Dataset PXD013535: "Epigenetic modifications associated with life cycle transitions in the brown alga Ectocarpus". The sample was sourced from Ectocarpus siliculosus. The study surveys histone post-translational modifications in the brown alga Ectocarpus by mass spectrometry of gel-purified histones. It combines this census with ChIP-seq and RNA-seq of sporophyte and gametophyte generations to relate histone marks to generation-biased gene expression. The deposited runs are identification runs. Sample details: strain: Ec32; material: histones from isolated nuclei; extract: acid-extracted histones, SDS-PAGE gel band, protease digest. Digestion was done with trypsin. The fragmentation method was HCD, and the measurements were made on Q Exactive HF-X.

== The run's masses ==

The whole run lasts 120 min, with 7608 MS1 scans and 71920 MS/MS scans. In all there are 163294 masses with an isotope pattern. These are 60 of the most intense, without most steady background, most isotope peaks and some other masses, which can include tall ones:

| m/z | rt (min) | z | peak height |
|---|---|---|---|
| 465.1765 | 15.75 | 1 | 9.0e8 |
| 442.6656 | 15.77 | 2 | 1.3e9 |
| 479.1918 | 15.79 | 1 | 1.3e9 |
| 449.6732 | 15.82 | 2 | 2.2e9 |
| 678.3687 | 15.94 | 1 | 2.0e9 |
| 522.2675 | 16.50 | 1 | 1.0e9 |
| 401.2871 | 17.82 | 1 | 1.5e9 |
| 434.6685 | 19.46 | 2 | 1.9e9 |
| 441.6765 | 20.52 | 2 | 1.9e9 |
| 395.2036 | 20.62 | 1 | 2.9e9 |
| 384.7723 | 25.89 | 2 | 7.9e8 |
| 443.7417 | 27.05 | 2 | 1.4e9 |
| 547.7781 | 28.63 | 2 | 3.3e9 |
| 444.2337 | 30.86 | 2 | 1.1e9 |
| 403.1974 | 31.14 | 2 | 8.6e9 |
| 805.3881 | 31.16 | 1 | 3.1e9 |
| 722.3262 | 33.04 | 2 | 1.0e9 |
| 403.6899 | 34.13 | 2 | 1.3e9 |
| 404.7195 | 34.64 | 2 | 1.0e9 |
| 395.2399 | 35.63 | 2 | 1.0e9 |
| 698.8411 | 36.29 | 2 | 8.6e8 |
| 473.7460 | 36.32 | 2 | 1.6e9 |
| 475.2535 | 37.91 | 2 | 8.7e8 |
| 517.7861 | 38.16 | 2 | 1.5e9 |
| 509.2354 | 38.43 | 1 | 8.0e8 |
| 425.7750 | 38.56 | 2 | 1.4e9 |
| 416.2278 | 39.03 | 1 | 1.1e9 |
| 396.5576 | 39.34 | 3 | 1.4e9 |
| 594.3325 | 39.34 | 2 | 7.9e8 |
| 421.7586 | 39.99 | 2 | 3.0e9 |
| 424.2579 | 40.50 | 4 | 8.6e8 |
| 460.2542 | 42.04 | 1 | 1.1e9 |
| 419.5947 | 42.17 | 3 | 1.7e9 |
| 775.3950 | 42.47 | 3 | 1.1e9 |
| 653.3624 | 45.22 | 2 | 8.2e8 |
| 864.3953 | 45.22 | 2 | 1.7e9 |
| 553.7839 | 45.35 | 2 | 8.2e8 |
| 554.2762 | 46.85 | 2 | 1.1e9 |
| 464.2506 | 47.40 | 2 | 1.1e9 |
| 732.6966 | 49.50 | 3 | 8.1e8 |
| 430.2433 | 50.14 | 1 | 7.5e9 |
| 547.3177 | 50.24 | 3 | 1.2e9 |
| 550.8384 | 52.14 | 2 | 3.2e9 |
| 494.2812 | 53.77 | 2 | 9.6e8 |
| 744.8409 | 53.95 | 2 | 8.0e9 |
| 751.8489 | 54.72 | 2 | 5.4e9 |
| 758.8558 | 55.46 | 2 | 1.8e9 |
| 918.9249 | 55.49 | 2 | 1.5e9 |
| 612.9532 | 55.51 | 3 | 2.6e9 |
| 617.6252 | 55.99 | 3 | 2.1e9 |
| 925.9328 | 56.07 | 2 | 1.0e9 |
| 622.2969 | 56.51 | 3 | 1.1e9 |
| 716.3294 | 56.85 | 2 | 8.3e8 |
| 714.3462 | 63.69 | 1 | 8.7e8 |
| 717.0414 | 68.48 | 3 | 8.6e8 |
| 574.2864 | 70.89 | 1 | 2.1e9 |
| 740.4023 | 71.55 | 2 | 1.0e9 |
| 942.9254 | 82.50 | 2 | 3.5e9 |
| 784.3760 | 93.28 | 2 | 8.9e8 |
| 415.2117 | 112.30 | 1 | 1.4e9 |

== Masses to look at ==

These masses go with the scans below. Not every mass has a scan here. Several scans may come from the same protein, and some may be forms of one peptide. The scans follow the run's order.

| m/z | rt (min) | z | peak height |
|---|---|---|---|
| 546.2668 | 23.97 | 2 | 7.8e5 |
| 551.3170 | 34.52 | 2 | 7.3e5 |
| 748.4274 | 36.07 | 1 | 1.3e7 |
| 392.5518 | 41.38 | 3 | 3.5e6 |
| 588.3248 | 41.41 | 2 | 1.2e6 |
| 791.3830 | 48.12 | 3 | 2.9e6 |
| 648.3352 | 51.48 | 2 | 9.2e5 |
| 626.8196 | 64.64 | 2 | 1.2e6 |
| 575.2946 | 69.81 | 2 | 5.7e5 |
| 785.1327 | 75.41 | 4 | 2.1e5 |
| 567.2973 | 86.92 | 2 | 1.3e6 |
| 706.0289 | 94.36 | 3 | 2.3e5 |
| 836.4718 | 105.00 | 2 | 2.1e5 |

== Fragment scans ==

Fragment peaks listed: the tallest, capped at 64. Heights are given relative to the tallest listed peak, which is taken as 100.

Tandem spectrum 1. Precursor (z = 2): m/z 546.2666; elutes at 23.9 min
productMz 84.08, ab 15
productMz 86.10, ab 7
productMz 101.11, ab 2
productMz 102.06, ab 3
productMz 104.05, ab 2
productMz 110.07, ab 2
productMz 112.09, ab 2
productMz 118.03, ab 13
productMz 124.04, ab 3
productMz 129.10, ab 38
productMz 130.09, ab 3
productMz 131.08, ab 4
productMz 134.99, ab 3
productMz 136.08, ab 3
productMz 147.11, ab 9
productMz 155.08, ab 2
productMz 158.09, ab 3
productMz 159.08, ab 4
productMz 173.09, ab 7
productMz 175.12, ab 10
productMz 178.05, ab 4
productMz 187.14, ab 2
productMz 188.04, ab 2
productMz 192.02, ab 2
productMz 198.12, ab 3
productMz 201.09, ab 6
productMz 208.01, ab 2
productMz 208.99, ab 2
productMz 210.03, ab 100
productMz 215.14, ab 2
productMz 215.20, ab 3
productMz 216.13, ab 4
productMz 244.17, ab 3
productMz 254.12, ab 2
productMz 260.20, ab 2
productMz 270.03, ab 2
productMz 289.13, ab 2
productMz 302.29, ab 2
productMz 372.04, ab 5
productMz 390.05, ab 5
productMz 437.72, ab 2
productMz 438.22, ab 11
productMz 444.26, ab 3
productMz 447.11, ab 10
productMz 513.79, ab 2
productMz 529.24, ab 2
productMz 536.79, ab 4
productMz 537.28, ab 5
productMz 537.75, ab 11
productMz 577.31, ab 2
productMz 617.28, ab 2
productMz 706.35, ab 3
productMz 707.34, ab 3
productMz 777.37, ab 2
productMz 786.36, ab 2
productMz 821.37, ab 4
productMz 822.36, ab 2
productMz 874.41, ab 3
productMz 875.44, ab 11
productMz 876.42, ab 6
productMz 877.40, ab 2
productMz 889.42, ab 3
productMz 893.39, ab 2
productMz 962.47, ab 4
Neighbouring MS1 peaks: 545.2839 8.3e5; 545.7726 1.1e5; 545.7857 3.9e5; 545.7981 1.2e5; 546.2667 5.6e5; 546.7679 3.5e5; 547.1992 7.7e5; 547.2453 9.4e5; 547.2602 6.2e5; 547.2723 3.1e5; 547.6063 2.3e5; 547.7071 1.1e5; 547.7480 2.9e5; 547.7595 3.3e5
Interpreted peaks: 175.12 is y1 +R, 577.31 is y5, 706.35 is y6 +E, 821.37 is y7 +D, 786.36 is b7, 158.09 is y1-NH3, 289.13 is y2-NH3, 254.12 is b2-NH3, 537.75 is precursor-NH3++, 86.10 is imm(L/I), 104.05 is imm(M)
Proposed sequence: NRDEIASMR (90%)
Source protein: pyruvate dehydrogenase (acetyl-transferring) (Pyruvate, D7FIP4)

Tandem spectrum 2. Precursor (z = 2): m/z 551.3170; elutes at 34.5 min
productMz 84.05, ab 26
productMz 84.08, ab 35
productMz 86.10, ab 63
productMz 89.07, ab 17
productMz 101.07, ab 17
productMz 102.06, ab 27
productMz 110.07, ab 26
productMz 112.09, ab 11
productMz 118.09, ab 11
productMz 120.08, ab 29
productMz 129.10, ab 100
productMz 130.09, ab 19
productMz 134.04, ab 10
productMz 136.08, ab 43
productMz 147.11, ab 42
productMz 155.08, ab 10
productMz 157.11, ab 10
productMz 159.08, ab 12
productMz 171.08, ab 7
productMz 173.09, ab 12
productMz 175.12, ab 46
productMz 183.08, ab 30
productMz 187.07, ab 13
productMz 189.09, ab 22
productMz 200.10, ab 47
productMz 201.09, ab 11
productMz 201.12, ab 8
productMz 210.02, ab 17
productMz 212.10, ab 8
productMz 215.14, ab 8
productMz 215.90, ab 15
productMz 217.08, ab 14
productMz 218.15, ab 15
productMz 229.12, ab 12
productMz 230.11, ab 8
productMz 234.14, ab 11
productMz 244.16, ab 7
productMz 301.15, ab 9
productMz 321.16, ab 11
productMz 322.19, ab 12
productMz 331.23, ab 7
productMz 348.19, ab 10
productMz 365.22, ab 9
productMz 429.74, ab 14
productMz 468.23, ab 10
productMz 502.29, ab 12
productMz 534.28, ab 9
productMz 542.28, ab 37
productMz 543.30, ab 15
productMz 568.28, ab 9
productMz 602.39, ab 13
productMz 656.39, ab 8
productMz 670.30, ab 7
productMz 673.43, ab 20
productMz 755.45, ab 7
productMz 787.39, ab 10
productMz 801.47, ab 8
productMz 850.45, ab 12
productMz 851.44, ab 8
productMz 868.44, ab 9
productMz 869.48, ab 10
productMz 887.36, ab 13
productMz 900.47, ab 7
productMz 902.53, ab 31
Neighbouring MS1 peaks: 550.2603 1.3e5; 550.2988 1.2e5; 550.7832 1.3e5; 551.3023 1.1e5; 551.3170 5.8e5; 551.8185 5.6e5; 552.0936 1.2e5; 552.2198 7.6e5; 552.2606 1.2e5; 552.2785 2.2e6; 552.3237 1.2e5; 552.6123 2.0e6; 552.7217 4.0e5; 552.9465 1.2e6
Interpreted peaks: 147.11 is y1 +K, 218.15 is y2 +A, 331.23 is y3 +L, 602.39 is y6 +TGL, 673.43 is y7 +A, 801.47 is y8 +Q, 902.53 is y9 +T, 200.10 is b2 +AQ, 301.15 is b3 +T, 129.10 is y1-H2O, 130.09 is y1-NH3, 201.12 is y2-NH3, 183.08 is b2-NH3, 212.10 is int ATG-H2O, 230.11 is int ATG, 84.05 is imm(Q-NH3), 84.08 is imm(K-NH3), 86.10 is imm(L/I), 101.07 is imm(Q)
Proposed sequence: AQTQATGLLAK (99%)
Source protein: Similar to suppressor of ypt1 (Esi_0007_0128, D8LRR5)

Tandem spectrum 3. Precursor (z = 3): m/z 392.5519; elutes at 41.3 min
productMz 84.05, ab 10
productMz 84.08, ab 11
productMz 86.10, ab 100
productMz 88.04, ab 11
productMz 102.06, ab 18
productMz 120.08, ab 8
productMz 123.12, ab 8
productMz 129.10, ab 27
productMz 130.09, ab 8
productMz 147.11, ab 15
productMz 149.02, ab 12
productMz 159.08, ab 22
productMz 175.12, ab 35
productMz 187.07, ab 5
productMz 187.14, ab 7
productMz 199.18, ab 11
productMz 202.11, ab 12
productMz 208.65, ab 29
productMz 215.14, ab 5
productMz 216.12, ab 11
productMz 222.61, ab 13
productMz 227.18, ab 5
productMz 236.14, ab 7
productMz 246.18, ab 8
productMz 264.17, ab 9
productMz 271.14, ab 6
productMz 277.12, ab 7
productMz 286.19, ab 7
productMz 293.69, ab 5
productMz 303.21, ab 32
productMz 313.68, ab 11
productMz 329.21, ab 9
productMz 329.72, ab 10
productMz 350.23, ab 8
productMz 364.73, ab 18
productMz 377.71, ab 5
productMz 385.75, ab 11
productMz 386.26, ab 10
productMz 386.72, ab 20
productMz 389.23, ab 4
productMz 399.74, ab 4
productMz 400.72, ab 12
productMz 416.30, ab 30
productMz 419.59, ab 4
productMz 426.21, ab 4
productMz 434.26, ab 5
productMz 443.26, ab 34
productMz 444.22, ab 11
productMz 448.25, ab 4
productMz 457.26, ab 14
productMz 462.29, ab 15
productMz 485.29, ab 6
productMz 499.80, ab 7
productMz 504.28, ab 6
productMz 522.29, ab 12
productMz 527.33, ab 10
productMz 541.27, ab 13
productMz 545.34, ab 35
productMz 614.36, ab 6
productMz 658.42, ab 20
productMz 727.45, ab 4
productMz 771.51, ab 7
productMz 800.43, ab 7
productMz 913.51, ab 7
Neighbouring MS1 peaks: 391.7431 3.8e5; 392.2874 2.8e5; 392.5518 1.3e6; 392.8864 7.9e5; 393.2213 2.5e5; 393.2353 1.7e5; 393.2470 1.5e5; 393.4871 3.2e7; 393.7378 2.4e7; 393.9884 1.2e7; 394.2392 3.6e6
Interpreted peaks: 147.11 is y1 +K, 246.18 is y2 +V, 522.29 is y4 +EF, 444.22 is b4, 222.61 is b4++, 541.27 is b5 +P, 271.14 is b5++, 129.10 is y1-H2O, 130.09 is y1-NH3, 504.28 is y4-H2O, 426.21 is b4-H2O, 84.05 is imm(E-H2O), 84.08 is imm(K-NH3), 86.10 is imm(L/I), 88.04 is imm(D), 102.06 is imm(E), 120.08 is imm(F)
Proposed sequence: TARDPIEFVK (99%)
Source protein: pyruvate dehydrogenase (acetyl-transferring) (Pyruvate, D7FIP4)
Probably mixed in: DAKRDTLLLELKR, charge 4, m/z 393.49; its peaks: 175.12 is y1, 187.07 is b2, 303.21 is y2, 416.30 is y3, 545.34 is y4, 658.42 is y5, 771.51 is y6, 800.43 is b7, 913.51 is b8

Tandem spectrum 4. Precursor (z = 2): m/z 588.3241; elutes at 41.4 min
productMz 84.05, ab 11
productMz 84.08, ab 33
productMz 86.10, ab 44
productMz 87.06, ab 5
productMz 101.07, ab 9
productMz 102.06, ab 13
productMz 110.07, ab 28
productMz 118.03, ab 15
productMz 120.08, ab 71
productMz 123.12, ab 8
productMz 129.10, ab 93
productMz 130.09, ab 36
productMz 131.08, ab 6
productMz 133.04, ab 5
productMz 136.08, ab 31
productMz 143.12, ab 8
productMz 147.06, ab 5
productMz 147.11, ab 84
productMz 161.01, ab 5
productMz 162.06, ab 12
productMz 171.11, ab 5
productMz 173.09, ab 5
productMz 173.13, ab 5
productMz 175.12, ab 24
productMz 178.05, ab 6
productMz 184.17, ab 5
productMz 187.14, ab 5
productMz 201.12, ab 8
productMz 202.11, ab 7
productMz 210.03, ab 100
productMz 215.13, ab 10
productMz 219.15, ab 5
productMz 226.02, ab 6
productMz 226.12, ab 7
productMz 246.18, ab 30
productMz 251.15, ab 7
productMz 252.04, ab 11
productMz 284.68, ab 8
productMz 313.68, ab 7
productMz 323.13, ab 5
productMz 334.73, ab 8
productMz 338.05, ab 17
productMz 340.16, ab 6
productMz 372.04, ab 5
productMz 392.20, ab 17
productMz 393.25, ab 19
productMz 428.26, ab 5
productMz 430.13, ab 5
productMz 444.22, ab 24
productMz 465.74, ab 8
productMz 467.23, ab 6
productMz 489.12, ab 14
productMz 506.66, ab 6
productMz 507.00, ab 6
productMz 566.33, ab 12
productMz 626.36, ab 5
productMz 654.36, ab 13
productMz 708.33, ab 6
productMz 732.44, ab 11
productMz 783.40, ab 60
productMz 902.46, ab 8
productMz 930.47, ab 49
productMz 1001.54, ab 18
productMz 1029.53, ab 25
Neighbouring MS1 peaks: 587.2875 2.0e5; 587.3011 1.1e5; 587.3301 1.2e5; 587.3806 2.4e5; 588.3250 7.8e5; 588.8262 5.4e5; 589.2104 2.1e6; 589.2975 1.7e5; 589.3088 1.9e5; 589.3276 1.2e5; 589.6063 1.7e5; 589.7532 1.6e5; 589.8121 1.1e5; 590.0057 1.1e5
Same neutral mass as scan 3, at another charge and at about the same time. The peaks in common include scan 3's b4, y1 and y2.
Interpreted peaks: 147.11 is y1 +K, 246.18 is y2 +V, 393.25 is y3 +F, 173.09 is b2 +TA, 444.22 is b4 +RD, 654.36 is b6 +PI, 783.40 is b7 +E, 392.20 is b7++, 930.47 is b8 +F, 465.74 is b8++, 1029.53 is b9 +V, 129.10 is y1-H2O, 130.09 is y1-NH3, 1001.54 is a9, 84.05 is imm(E-H2O), 84.08 is imm(K-NH3), 86.10 is imm(L/I), 102.06 is imm(E), 120.08 is imm(F)
Proposed sequence: TARDPIEFVK (99%)
Source protein: pyruvate dehydrogenase (acetyl-transferring) (Pyruvate, D7FIP4)

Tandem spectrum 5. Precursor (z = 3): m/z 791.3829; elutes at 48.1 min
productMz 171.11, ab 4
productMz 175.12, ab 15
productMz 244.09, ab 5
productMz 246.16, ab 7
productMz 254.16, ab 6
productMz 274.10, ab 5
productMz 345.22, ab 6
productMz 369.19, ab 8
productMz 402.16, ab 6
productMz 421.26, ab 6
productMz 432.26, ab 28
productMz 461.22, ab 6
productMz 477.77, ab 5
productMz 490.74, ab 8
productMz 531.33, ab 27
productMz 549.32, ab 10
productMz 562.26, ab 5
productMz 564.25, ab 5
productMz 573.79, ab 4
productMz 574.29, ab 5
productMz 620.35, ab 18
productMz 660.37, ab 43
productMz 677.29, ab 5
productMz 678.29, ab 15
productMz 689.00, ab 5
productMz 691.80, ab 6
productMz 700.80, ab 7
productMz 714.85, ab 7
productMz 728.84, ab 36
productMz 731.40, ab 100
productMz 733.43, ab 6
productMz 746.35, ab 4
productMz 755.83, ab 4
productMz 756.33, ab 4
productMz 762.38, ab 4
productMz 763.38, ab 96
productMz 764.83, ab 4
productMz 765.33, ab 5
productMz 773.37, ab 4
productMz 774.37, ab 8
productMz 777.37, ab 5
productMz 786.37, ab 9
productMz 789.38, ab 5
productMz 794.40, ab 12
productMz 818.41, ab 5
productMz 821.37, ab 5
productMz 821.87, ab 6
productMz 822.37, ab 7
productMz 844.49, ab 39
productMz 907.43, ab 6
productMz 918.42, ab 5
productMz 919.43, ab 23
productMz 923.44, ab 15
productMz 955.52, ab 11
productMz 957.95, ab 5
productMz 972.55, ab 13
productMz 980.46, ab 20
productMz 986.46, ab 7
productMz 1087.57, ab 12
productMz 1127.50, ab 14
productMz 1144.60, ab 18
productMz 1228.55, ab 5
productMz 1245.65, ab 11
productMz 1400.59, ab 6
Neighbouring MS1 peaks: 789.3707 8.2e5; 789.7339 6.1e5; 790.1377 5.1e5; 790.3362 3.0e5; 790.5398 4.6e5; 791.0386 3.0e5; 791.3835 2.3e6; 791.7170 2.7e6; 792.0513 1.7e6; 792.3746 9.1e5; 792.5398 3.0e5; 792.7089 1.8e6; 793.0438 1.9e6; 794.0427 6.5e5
Interpreted peaks: none made
Proposed sequence: not identified

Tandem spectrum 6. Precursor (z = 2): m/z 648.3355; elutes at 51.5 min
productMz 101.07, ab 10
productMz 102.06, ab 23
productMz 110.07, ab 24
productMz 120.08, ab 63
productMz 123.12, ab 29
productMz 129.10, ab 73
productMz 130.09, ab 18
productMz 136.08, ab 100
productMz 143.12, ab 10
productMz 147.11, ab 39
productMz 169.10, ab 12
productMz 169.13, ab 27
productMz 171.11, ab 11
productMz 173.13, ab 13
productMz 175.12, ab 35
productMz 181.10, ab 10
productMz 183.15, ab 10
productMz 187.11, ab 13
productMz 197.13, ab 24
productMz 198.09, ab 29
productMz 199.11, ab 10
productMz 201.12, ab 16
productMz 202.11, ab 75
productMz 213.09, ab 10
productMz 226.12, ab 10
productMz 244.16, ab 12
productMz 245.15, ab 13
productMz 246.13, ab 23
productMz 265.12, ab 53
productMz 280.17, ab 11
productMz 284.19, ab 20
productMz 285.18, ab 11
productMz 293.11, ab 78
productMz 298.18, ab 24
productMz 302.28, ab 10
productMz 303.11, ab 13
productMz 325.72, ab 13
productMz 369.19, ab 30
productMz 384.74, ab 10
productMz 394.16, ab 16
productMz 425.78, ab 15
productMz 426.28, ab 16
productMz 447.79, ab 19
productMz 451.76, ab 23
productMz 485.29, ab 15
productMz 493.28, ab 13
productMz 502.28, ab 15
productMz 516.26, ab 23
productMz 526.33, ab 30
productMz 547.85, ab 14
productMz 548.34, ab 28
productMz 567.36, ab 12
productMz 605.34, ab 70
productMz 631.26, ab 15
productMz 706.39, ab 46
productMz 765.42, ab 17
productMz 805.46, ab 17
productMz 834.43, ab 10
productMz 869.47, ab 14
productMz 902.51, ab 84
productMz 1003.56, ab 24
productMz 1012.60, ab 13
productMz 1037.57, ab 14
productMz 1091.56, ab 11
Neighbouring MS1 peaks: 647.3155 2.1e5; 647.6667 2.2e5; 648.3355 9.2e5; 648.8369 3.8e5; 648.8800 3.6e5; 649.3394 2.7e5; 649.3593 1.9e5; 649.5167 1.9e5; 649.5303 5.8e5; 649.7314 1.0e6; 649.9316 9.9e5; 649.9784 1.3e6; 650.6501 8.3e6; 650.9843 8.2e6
Interpreted peaks: 175.12 is y1 +R, 605.34 is y5, 706.39 is y6 +T, 805.46 is y7 +V, 902.51 is y8 +P, 451.76 is y8++, 1003.56 is y9 +T, 502.28 is y9++, 293.11 is b2 +YE, 394.16 is b3 +T, 493.28 is y9-H2O++, 265.12 is a2, 280.17 is int TPV-H2O, 298.18 is int TPV, 102.06 is imm(E), 136.08 is imm(Y)
Proposed sequence: YETPVTPGYIR (99%)
Source protein: pyruvate dehydrogenase (acetyl-transferring) (Pyruvate, D7FIP4)

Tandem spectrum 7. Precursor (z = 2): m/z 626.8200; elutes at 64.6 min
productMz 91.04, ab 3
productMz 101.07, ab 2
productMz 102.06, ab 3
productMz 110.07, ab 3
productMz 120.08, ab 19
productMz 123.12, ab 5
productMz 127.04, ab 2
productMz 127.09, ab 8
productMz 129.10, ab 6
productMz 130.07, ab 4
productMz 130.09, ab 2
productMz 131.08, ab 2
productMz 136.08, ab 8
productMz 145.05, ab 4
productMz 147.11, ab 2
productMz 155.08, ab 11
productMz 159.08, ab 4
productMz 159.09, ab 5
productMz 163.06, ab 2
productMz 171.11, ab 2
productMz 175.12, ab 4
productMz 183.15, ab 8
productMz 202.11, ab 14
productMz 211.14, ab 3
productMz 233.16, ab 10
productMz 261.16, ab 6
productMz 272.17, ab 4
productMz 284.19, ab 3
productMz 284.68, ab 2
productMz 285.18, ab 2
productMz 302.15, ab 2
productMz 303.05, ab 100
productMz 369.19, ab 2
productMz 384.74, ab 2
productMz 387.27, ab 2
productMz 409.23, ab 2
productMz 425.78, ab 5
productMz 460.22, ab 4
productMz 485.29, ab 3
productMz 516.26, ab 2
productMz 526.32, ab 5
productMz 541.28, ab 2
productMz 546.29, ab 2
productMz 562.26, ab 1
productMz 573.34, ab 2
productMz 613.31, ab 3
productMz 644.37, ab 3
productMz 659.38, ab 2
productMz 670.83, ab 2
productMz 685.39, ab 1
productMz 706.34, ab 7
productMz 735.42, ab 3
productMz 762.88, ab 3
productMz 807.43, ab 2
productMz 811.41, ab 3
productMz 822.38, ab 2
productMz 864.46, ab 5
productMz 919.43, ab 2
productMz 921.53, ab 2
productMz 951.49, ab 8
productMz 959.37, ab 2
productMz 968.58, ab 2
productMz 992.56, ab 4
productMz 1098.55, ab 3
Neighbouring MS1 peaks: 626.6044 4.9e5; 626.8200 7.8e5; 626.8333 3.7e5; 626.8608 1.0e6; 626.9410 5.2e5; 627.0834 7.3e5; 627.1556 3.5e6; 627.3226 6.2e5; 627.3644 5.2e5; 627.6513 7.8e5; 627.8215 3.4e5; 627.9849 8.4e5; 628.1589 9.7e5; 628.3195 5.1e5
Interpreted peaks: 175.12 is y1 +R, 387.27 is y3 +LV, 573.34 is y5 +AD, 644.37 is y6 +A, 807.43 is y7 +Y, 864.46 is y8 +G, 951.49 is y9 +S, 1098.55 is y10 +F, 155.08 is b2 +GP, 302.15 is b3 +F, 127.09 is a2, 120.08 is imm(F), 136.08 is imm(Y)
Proposed sequence: GPFSGYAADLVR (99%)
Source protein: Glutamate--cysteine ligase (GCL, D8LJD4)

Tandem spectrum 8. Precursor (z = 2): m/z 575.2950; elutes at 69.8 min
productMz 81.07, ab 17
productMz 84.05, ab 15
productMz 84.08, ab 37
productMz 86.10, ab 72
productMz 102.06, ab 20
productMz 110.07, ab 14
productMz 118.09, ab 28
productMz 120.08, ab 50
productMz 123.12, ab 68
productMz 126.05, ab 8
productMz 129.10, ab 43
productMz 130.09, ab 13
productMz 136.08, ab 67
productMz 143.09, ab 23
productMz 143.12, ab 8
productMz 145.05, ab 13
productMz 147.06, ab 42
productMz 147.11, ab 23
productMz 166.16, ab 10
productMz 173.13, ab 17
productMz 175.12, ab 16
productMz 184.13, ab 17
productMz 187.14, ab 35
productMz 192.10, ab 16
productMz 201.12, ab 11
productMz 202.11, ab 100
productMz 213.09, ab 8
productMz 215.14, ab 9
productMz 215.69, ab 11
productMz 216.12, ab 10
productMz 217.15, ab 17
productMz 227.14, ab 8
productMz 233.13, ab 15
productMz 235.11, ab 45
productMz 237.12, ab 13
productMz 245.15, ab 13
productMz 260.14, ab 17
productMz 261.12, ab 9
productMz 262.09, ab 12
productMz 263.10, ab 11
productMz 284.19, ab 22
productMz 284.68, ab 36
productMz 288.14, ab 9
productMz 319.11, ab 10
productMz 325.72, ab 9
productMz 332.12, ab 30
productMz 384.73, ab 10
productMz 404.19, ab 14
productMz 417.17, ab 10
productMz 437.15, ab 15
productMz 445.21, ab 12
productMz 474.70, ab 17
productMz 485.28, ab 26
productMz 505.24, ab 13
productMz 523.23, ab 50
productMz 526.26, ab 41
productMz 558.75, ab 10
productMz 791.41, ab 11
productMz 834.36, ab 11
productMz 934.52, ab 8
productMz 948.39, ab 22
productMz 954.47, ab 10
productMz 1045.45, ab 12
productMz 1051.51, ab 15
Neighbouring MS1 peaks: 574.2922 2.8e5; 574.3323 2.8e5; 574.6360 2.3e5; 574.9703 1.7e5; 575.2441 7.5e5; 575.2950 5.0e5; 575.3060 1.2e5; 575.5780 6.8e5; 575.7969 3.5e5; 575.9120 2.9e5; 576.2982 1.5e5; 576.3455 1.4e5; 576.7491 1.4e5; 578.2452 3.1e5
Interpreted peaks: 118.09 is y1 +V, 217.15 is y2 +V, 201.12 is b2 +SI, 834.36 is b8, 173.13 is a2, 86.10 is imm(L/I)
Proposed sequence: SIGNIM(ox)SDVVV (90%)
Source protein: pyruvate dehydrogenase (acetyl-transferring) (Pyruvate, D7FIP4)

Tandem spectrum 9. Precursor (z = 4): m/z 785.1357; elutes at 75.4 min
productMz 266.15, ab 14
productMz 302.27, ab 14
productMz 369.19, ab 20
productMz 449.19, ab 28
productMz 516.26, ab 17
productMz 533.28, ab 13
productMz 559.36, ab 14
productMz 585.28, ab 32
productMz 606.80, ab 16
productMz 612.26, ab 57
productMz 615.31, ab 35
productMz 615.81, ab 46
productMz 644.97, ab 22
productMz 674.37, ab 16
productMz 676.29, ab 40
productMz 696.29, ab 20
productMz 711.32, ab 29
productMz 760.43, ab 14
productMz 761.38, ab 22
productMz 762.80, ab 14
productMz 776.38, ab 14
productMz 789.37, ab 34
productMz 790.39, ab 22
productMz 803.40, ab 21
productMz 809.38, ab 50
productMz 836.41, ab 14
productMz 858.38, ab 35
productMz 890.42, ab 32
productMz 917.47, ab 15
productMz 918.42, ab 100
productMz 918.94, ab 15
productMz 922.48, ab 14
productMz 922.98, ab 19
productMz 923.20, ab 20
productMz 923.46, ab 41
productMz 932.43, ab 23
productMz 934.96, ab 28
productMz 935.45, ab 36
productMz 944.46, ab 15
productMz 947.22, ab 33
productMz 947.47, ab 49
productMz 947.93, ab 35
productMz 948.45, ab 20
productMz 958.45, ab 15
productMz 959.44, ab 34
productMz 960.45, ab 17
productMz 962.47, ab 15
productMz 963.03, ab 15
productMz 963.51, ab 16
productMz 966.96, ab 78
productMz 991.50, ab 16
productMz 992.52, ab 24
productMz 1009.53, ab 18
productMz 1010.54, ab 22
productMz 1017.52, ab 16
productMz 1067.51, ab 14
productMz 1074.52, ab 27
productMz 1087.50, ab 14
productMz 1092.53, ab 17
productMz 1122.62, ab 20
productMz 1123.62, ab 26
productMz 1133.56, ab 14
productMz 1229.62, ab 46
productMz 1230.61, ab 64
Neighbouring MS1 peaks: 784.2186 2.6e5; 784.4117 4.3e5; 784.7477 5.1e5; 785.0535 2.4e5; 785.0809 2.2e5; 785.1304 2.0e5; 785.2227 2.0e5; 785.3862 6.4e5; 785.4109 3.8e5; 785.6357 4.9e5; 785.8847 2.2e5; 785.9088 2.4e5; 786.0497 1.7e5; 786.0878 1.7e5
Interpreted peaks: 803.40 is y13++, 918.42 is y15++ +TE, 966.96 is y16++ +P, 644.97 is y16+++, 696.29 is b6, 809.38 is b7 +L, 1092.53 is b10 +PVS, 960.45 is b18++, 958.45 is y16-NH3++, 1074.52 is b10-H2O
Proposed sequence: DIDTHNLPVSLPTEATTNREELM(ox)SYFK (90%)
Source protein: pyruvate dehydrogenase (acetyl-transferring) (Pyruvate, D7FIP4)
Probably mixed in: KLEQFLYSLPDTNQDGLITR, charge 3, m/z 784.41; its peaks: 559.36 is y5, 1009.53 is b8, 1122.62 is b9, 1229.62 is y11

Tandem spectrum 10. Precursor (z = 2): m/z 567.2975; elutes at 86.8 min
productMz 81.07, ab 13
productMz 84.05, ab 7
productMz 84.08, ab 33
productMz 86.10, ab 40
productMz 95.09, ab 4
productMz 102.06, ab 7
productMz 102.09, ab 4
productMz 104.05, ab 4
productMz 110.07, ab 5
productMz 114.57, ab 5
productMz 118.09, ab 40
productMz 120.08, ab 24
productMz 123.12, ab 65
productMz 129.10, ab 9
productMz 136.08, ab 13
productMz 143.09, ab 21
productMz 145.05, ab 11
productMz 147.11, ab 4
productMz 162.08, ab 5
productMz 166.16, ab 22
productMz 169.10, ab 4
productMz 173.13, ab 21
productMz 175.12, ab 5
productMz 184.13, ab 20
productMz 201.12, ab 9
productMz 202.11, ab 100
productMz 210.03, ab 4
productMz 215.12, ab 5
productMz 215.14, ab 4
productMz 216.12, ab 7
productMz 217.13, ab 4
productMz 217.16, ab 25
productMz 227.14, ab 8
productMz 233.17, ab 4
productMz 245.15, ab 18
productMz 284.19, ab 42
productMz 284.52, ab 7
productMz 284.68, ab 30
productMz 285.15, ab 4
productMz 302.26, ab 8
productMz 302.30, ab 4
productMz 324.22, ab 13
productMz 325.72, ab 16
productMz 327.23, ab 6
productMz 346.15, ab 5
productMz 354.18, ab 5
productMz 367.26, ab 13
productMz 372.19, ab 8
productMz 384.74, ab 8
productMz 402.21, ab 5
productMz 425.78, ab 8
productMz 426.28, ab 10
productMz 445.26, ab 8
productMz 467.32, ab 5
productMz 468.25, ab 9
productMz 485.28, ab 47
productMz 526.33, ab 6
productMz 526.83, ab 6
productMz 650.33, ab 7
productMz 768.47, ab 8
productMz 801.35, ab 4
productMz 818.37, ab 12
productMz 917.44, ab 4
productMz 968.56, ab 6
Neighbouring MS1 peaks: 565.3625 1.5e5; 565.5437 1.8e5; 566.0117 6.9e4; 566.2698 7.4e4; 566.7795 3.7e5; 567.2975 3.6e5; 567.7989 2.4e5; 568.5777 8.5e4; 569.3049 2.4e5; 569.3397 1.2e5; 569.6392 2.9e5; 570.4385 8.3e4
Relative to scan 8, this peptide measures about 15.99 Da lighter. Recurring here: scan 8's b2, y1 and y2. Moved by the same mass: scan 8's b8 to 818.37.
Interpreted peaks: 118.09 is y1 +V, 217.16 is y2 +V, 201.12 is b2 +SI, 372.19 is b4 +GN, 818.37 is b8, 917.44 is b9 +V, 354.18 is b4-H2O, 468.25 is b5-NH3, 801.35 is b8-NH3, 173.13 is a2, 285.15 is int IGN, 86.10 is imm(L/I), 104.05 is imm(M)
Proposed sequence: SIGNIMSDVVV (99%)
Source protein: pyruvate dehydrogenase (acetyl-transferring) (Pyruvate, D7FIP4)

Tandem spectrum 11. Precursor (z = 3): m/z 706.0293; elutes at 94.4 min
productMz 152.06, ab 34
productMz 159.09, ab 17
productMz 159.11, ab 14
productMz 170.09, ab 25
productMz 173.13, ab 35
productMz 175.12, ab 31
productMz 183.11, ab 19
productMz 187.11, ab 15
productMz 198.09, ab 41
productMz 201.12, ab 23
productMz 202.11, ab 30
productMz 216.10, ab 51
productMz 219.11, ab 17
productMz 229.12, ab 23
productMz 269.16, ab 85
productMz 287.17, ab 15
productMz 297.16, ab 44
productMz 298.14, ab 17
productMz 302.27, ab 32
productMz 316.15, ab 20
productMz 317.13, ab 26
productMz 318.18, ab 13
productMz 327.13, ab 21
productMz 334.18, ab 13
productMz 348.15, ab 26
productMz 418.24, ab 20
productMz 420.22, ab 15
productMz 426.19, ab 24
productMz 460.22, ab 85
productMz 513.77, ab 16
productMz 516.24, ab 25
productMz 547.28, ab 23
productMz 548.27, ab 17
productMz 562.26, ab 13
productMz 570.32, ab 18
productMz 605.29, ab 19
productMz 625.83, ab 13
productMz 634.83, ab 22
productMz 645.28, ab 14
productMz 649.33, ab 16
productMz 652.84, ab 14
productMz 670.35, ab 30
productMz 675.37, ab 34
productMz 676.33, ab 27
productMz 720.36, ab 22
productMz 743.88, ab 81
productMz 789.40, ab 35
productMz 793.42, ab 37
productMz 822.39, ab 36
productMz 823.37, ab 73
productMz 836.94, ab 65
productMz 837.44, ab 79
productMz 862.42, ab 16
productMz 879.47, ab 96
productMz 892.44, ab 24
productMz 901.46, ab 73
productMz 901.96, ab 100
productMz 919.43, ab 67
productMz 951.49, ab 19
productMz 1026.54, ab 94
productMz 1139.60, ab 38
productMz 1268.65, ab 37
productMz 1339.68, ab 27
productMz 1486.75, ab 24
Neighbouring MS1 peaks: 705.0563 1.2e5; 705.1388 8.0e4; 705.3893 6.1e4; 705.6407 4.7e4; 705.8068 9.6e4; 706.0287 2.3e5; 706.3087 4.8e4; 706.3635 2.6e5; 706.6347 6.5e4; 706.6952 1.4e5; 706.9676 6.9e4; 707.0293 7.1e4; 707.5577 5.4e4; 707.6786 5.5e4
Interpreted peaks: 175.12 is y1 +R, 418.24 is y4 +GVS, 547.28 is y5 +E, 675.37 is y6 +K, 879.47 is y8 +GF, 1026.54 is y9 +F, 513.77 is y9++, 1139.60 is y10 +L, 570.32 is y10++, 1268.65 is y11 +E, 634.83 is y11++, 1339.68 is y12 +A, 670.35 is y12++, 1486.75 is y13 +F, 743.88 is y13++, 793.42 is y14++ +V, 836.94 is y15++ +S, 901.46 is y16++ +E, 216.10 is b3 +GGT, 625.83 is y11-H2O++, 892.44 is y16-H2O++, 198.09 is b3-H2O, 297.16 is b4-H2O, 426.19 is b5-H2O, 159.11 is int SV-CO, 173.13 is int TV-CO, 183.11 is int TV-H2O, 187.11 is int SV, 201.12 is int TV, 219.11 is int FA, 229.12 is int VE, 298.14 is int VES-H2O, 316.15 is int VES, 318.18 is int VFA, 334.18 is int SVF, 348.15 is int FAE, 837.44 is y15++ iso1, 901.96 is y16++ iso1
Proposed sequence: GGTVESVFAELFGFKEGVSR (99%)
Source protein: pyruvate dehydrogenase (acetyl-transferring) (Pyruvate, D7FIP4)

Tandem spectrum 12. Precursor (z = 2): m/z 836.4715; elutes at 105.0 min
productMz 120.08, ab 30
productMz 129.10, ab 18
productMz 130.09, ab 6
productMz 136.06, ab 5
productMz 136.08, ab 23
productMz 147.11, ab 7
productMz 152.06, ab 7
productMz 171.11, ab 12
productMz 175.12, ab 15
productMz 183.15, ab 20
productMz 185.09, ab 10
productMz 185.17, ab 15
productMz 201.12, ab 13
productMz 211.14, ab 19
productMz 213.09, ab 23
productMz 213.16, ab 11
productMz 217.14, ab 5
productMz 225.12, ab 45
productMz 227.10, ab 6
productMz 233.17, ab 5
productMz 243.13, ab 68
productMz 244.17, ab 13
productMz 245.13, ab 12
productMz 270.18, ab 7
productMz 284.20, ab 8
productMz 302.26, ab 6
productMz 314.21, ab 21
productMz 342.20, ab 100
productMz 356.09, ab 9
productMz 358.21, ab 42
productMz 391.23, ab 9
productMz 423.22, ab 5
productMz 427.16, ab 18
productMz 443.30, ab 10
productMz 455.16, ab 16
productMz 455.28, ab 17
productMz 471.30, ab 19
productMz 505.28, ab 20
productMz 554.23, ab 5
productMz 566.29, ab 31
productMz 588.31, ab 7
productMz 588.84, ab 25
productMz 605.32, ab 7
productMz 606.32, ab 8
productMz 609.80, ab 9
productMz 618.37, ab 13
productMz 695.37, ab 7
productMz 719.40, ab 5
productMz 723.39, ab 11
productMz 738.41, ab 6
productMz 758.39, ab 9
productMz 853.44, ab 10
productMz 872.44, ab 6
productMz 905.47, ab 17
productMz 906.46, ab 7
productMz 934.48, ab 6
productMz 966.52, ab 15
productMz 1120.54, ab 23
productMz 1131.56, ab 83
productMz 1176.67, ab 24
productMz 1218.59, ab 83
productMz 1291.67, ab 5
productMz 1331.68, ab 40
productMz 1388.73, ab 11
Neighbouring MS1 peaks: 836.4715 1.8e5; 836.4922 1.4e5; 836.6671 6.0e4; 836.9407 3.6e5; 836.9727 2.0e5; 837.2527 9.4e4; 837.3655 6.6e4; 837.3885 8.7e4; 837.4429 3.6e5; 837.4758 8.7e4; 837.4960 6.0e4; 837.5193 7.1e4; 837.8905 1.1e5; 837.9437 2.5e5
Interpreted peaks: 147.11 is y1 +K, 244.17 is y2 +P, 391.23 is y3 +F, 738.41 is y6 +FTV, 853.44 is y7 +D, 966.52 is y8 +L, 1176.67 is y10 +PI, 588.84 is y10++, 1388.73 is y12 +PD, 171.11 is b2 +LG, 284.20 is b3 +L, 129.10 is y1-H2O, 130.09 is y1-NH3, 120.08 is imm(F)
Proposed sequence: LGLPDPILDFTVFPK (90%)
Source protein: Amine oxidase domain-containing protein (Esi_0210_0018, D8LIB3)

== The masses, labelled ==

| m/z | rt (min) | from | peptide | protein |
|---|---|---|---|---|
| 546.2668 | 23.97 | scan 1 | NRDEIASMR | Pyruvate |
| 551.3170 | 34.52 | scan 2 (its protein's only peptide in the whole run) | AQTQATGLLAK | Similar to suppressor of ypt1 (D8LRR5) (rests on one peptide) |
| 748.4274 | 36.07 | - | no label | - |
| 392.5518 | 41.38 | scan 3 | TARDPIEFVK | Pyruvate |
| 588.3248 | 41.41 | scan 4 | TARDPIEFVK | Pyruvate |
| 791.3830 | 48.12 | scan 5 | no label | - |
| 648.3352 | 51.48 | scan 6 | YETPVTPGYIR | Pyruvate |
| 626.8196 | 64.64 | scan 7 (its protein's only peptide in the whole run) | GPFSGYAADLVR | GCL (rests on one peptide) |
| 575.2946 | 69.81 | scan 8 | SIGNIM(ox)SDVVV | Pyruvate |
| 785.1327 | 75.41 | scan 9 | DIDTHNLPVSLPTEATTNREELM(ox)SYFK | Pyruvate |
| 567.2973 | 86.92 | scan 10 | SIGNIMSDVVV | Pyruvate |
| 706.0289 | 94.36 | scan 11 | GGTVESVFAELFGFKEGVSR | Pyruvate |
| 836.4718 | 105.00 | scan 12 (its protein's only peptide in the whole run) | LGLPDPILDFTVFPK | Amine oxidase domain-containing protein (D8LIB3) (rests on one peptide) |

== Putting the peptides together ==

- Scans 1, 3, 4, 6, 8, 9, 10 and 11: 6 peptides of pyruvate dehydrogenase (acetyl-transferring) (Pyruvate, D7FIP4). These scans cover residues 14-40, 74-93, 255-273, 327-337 and 344-354 of its 354 residues.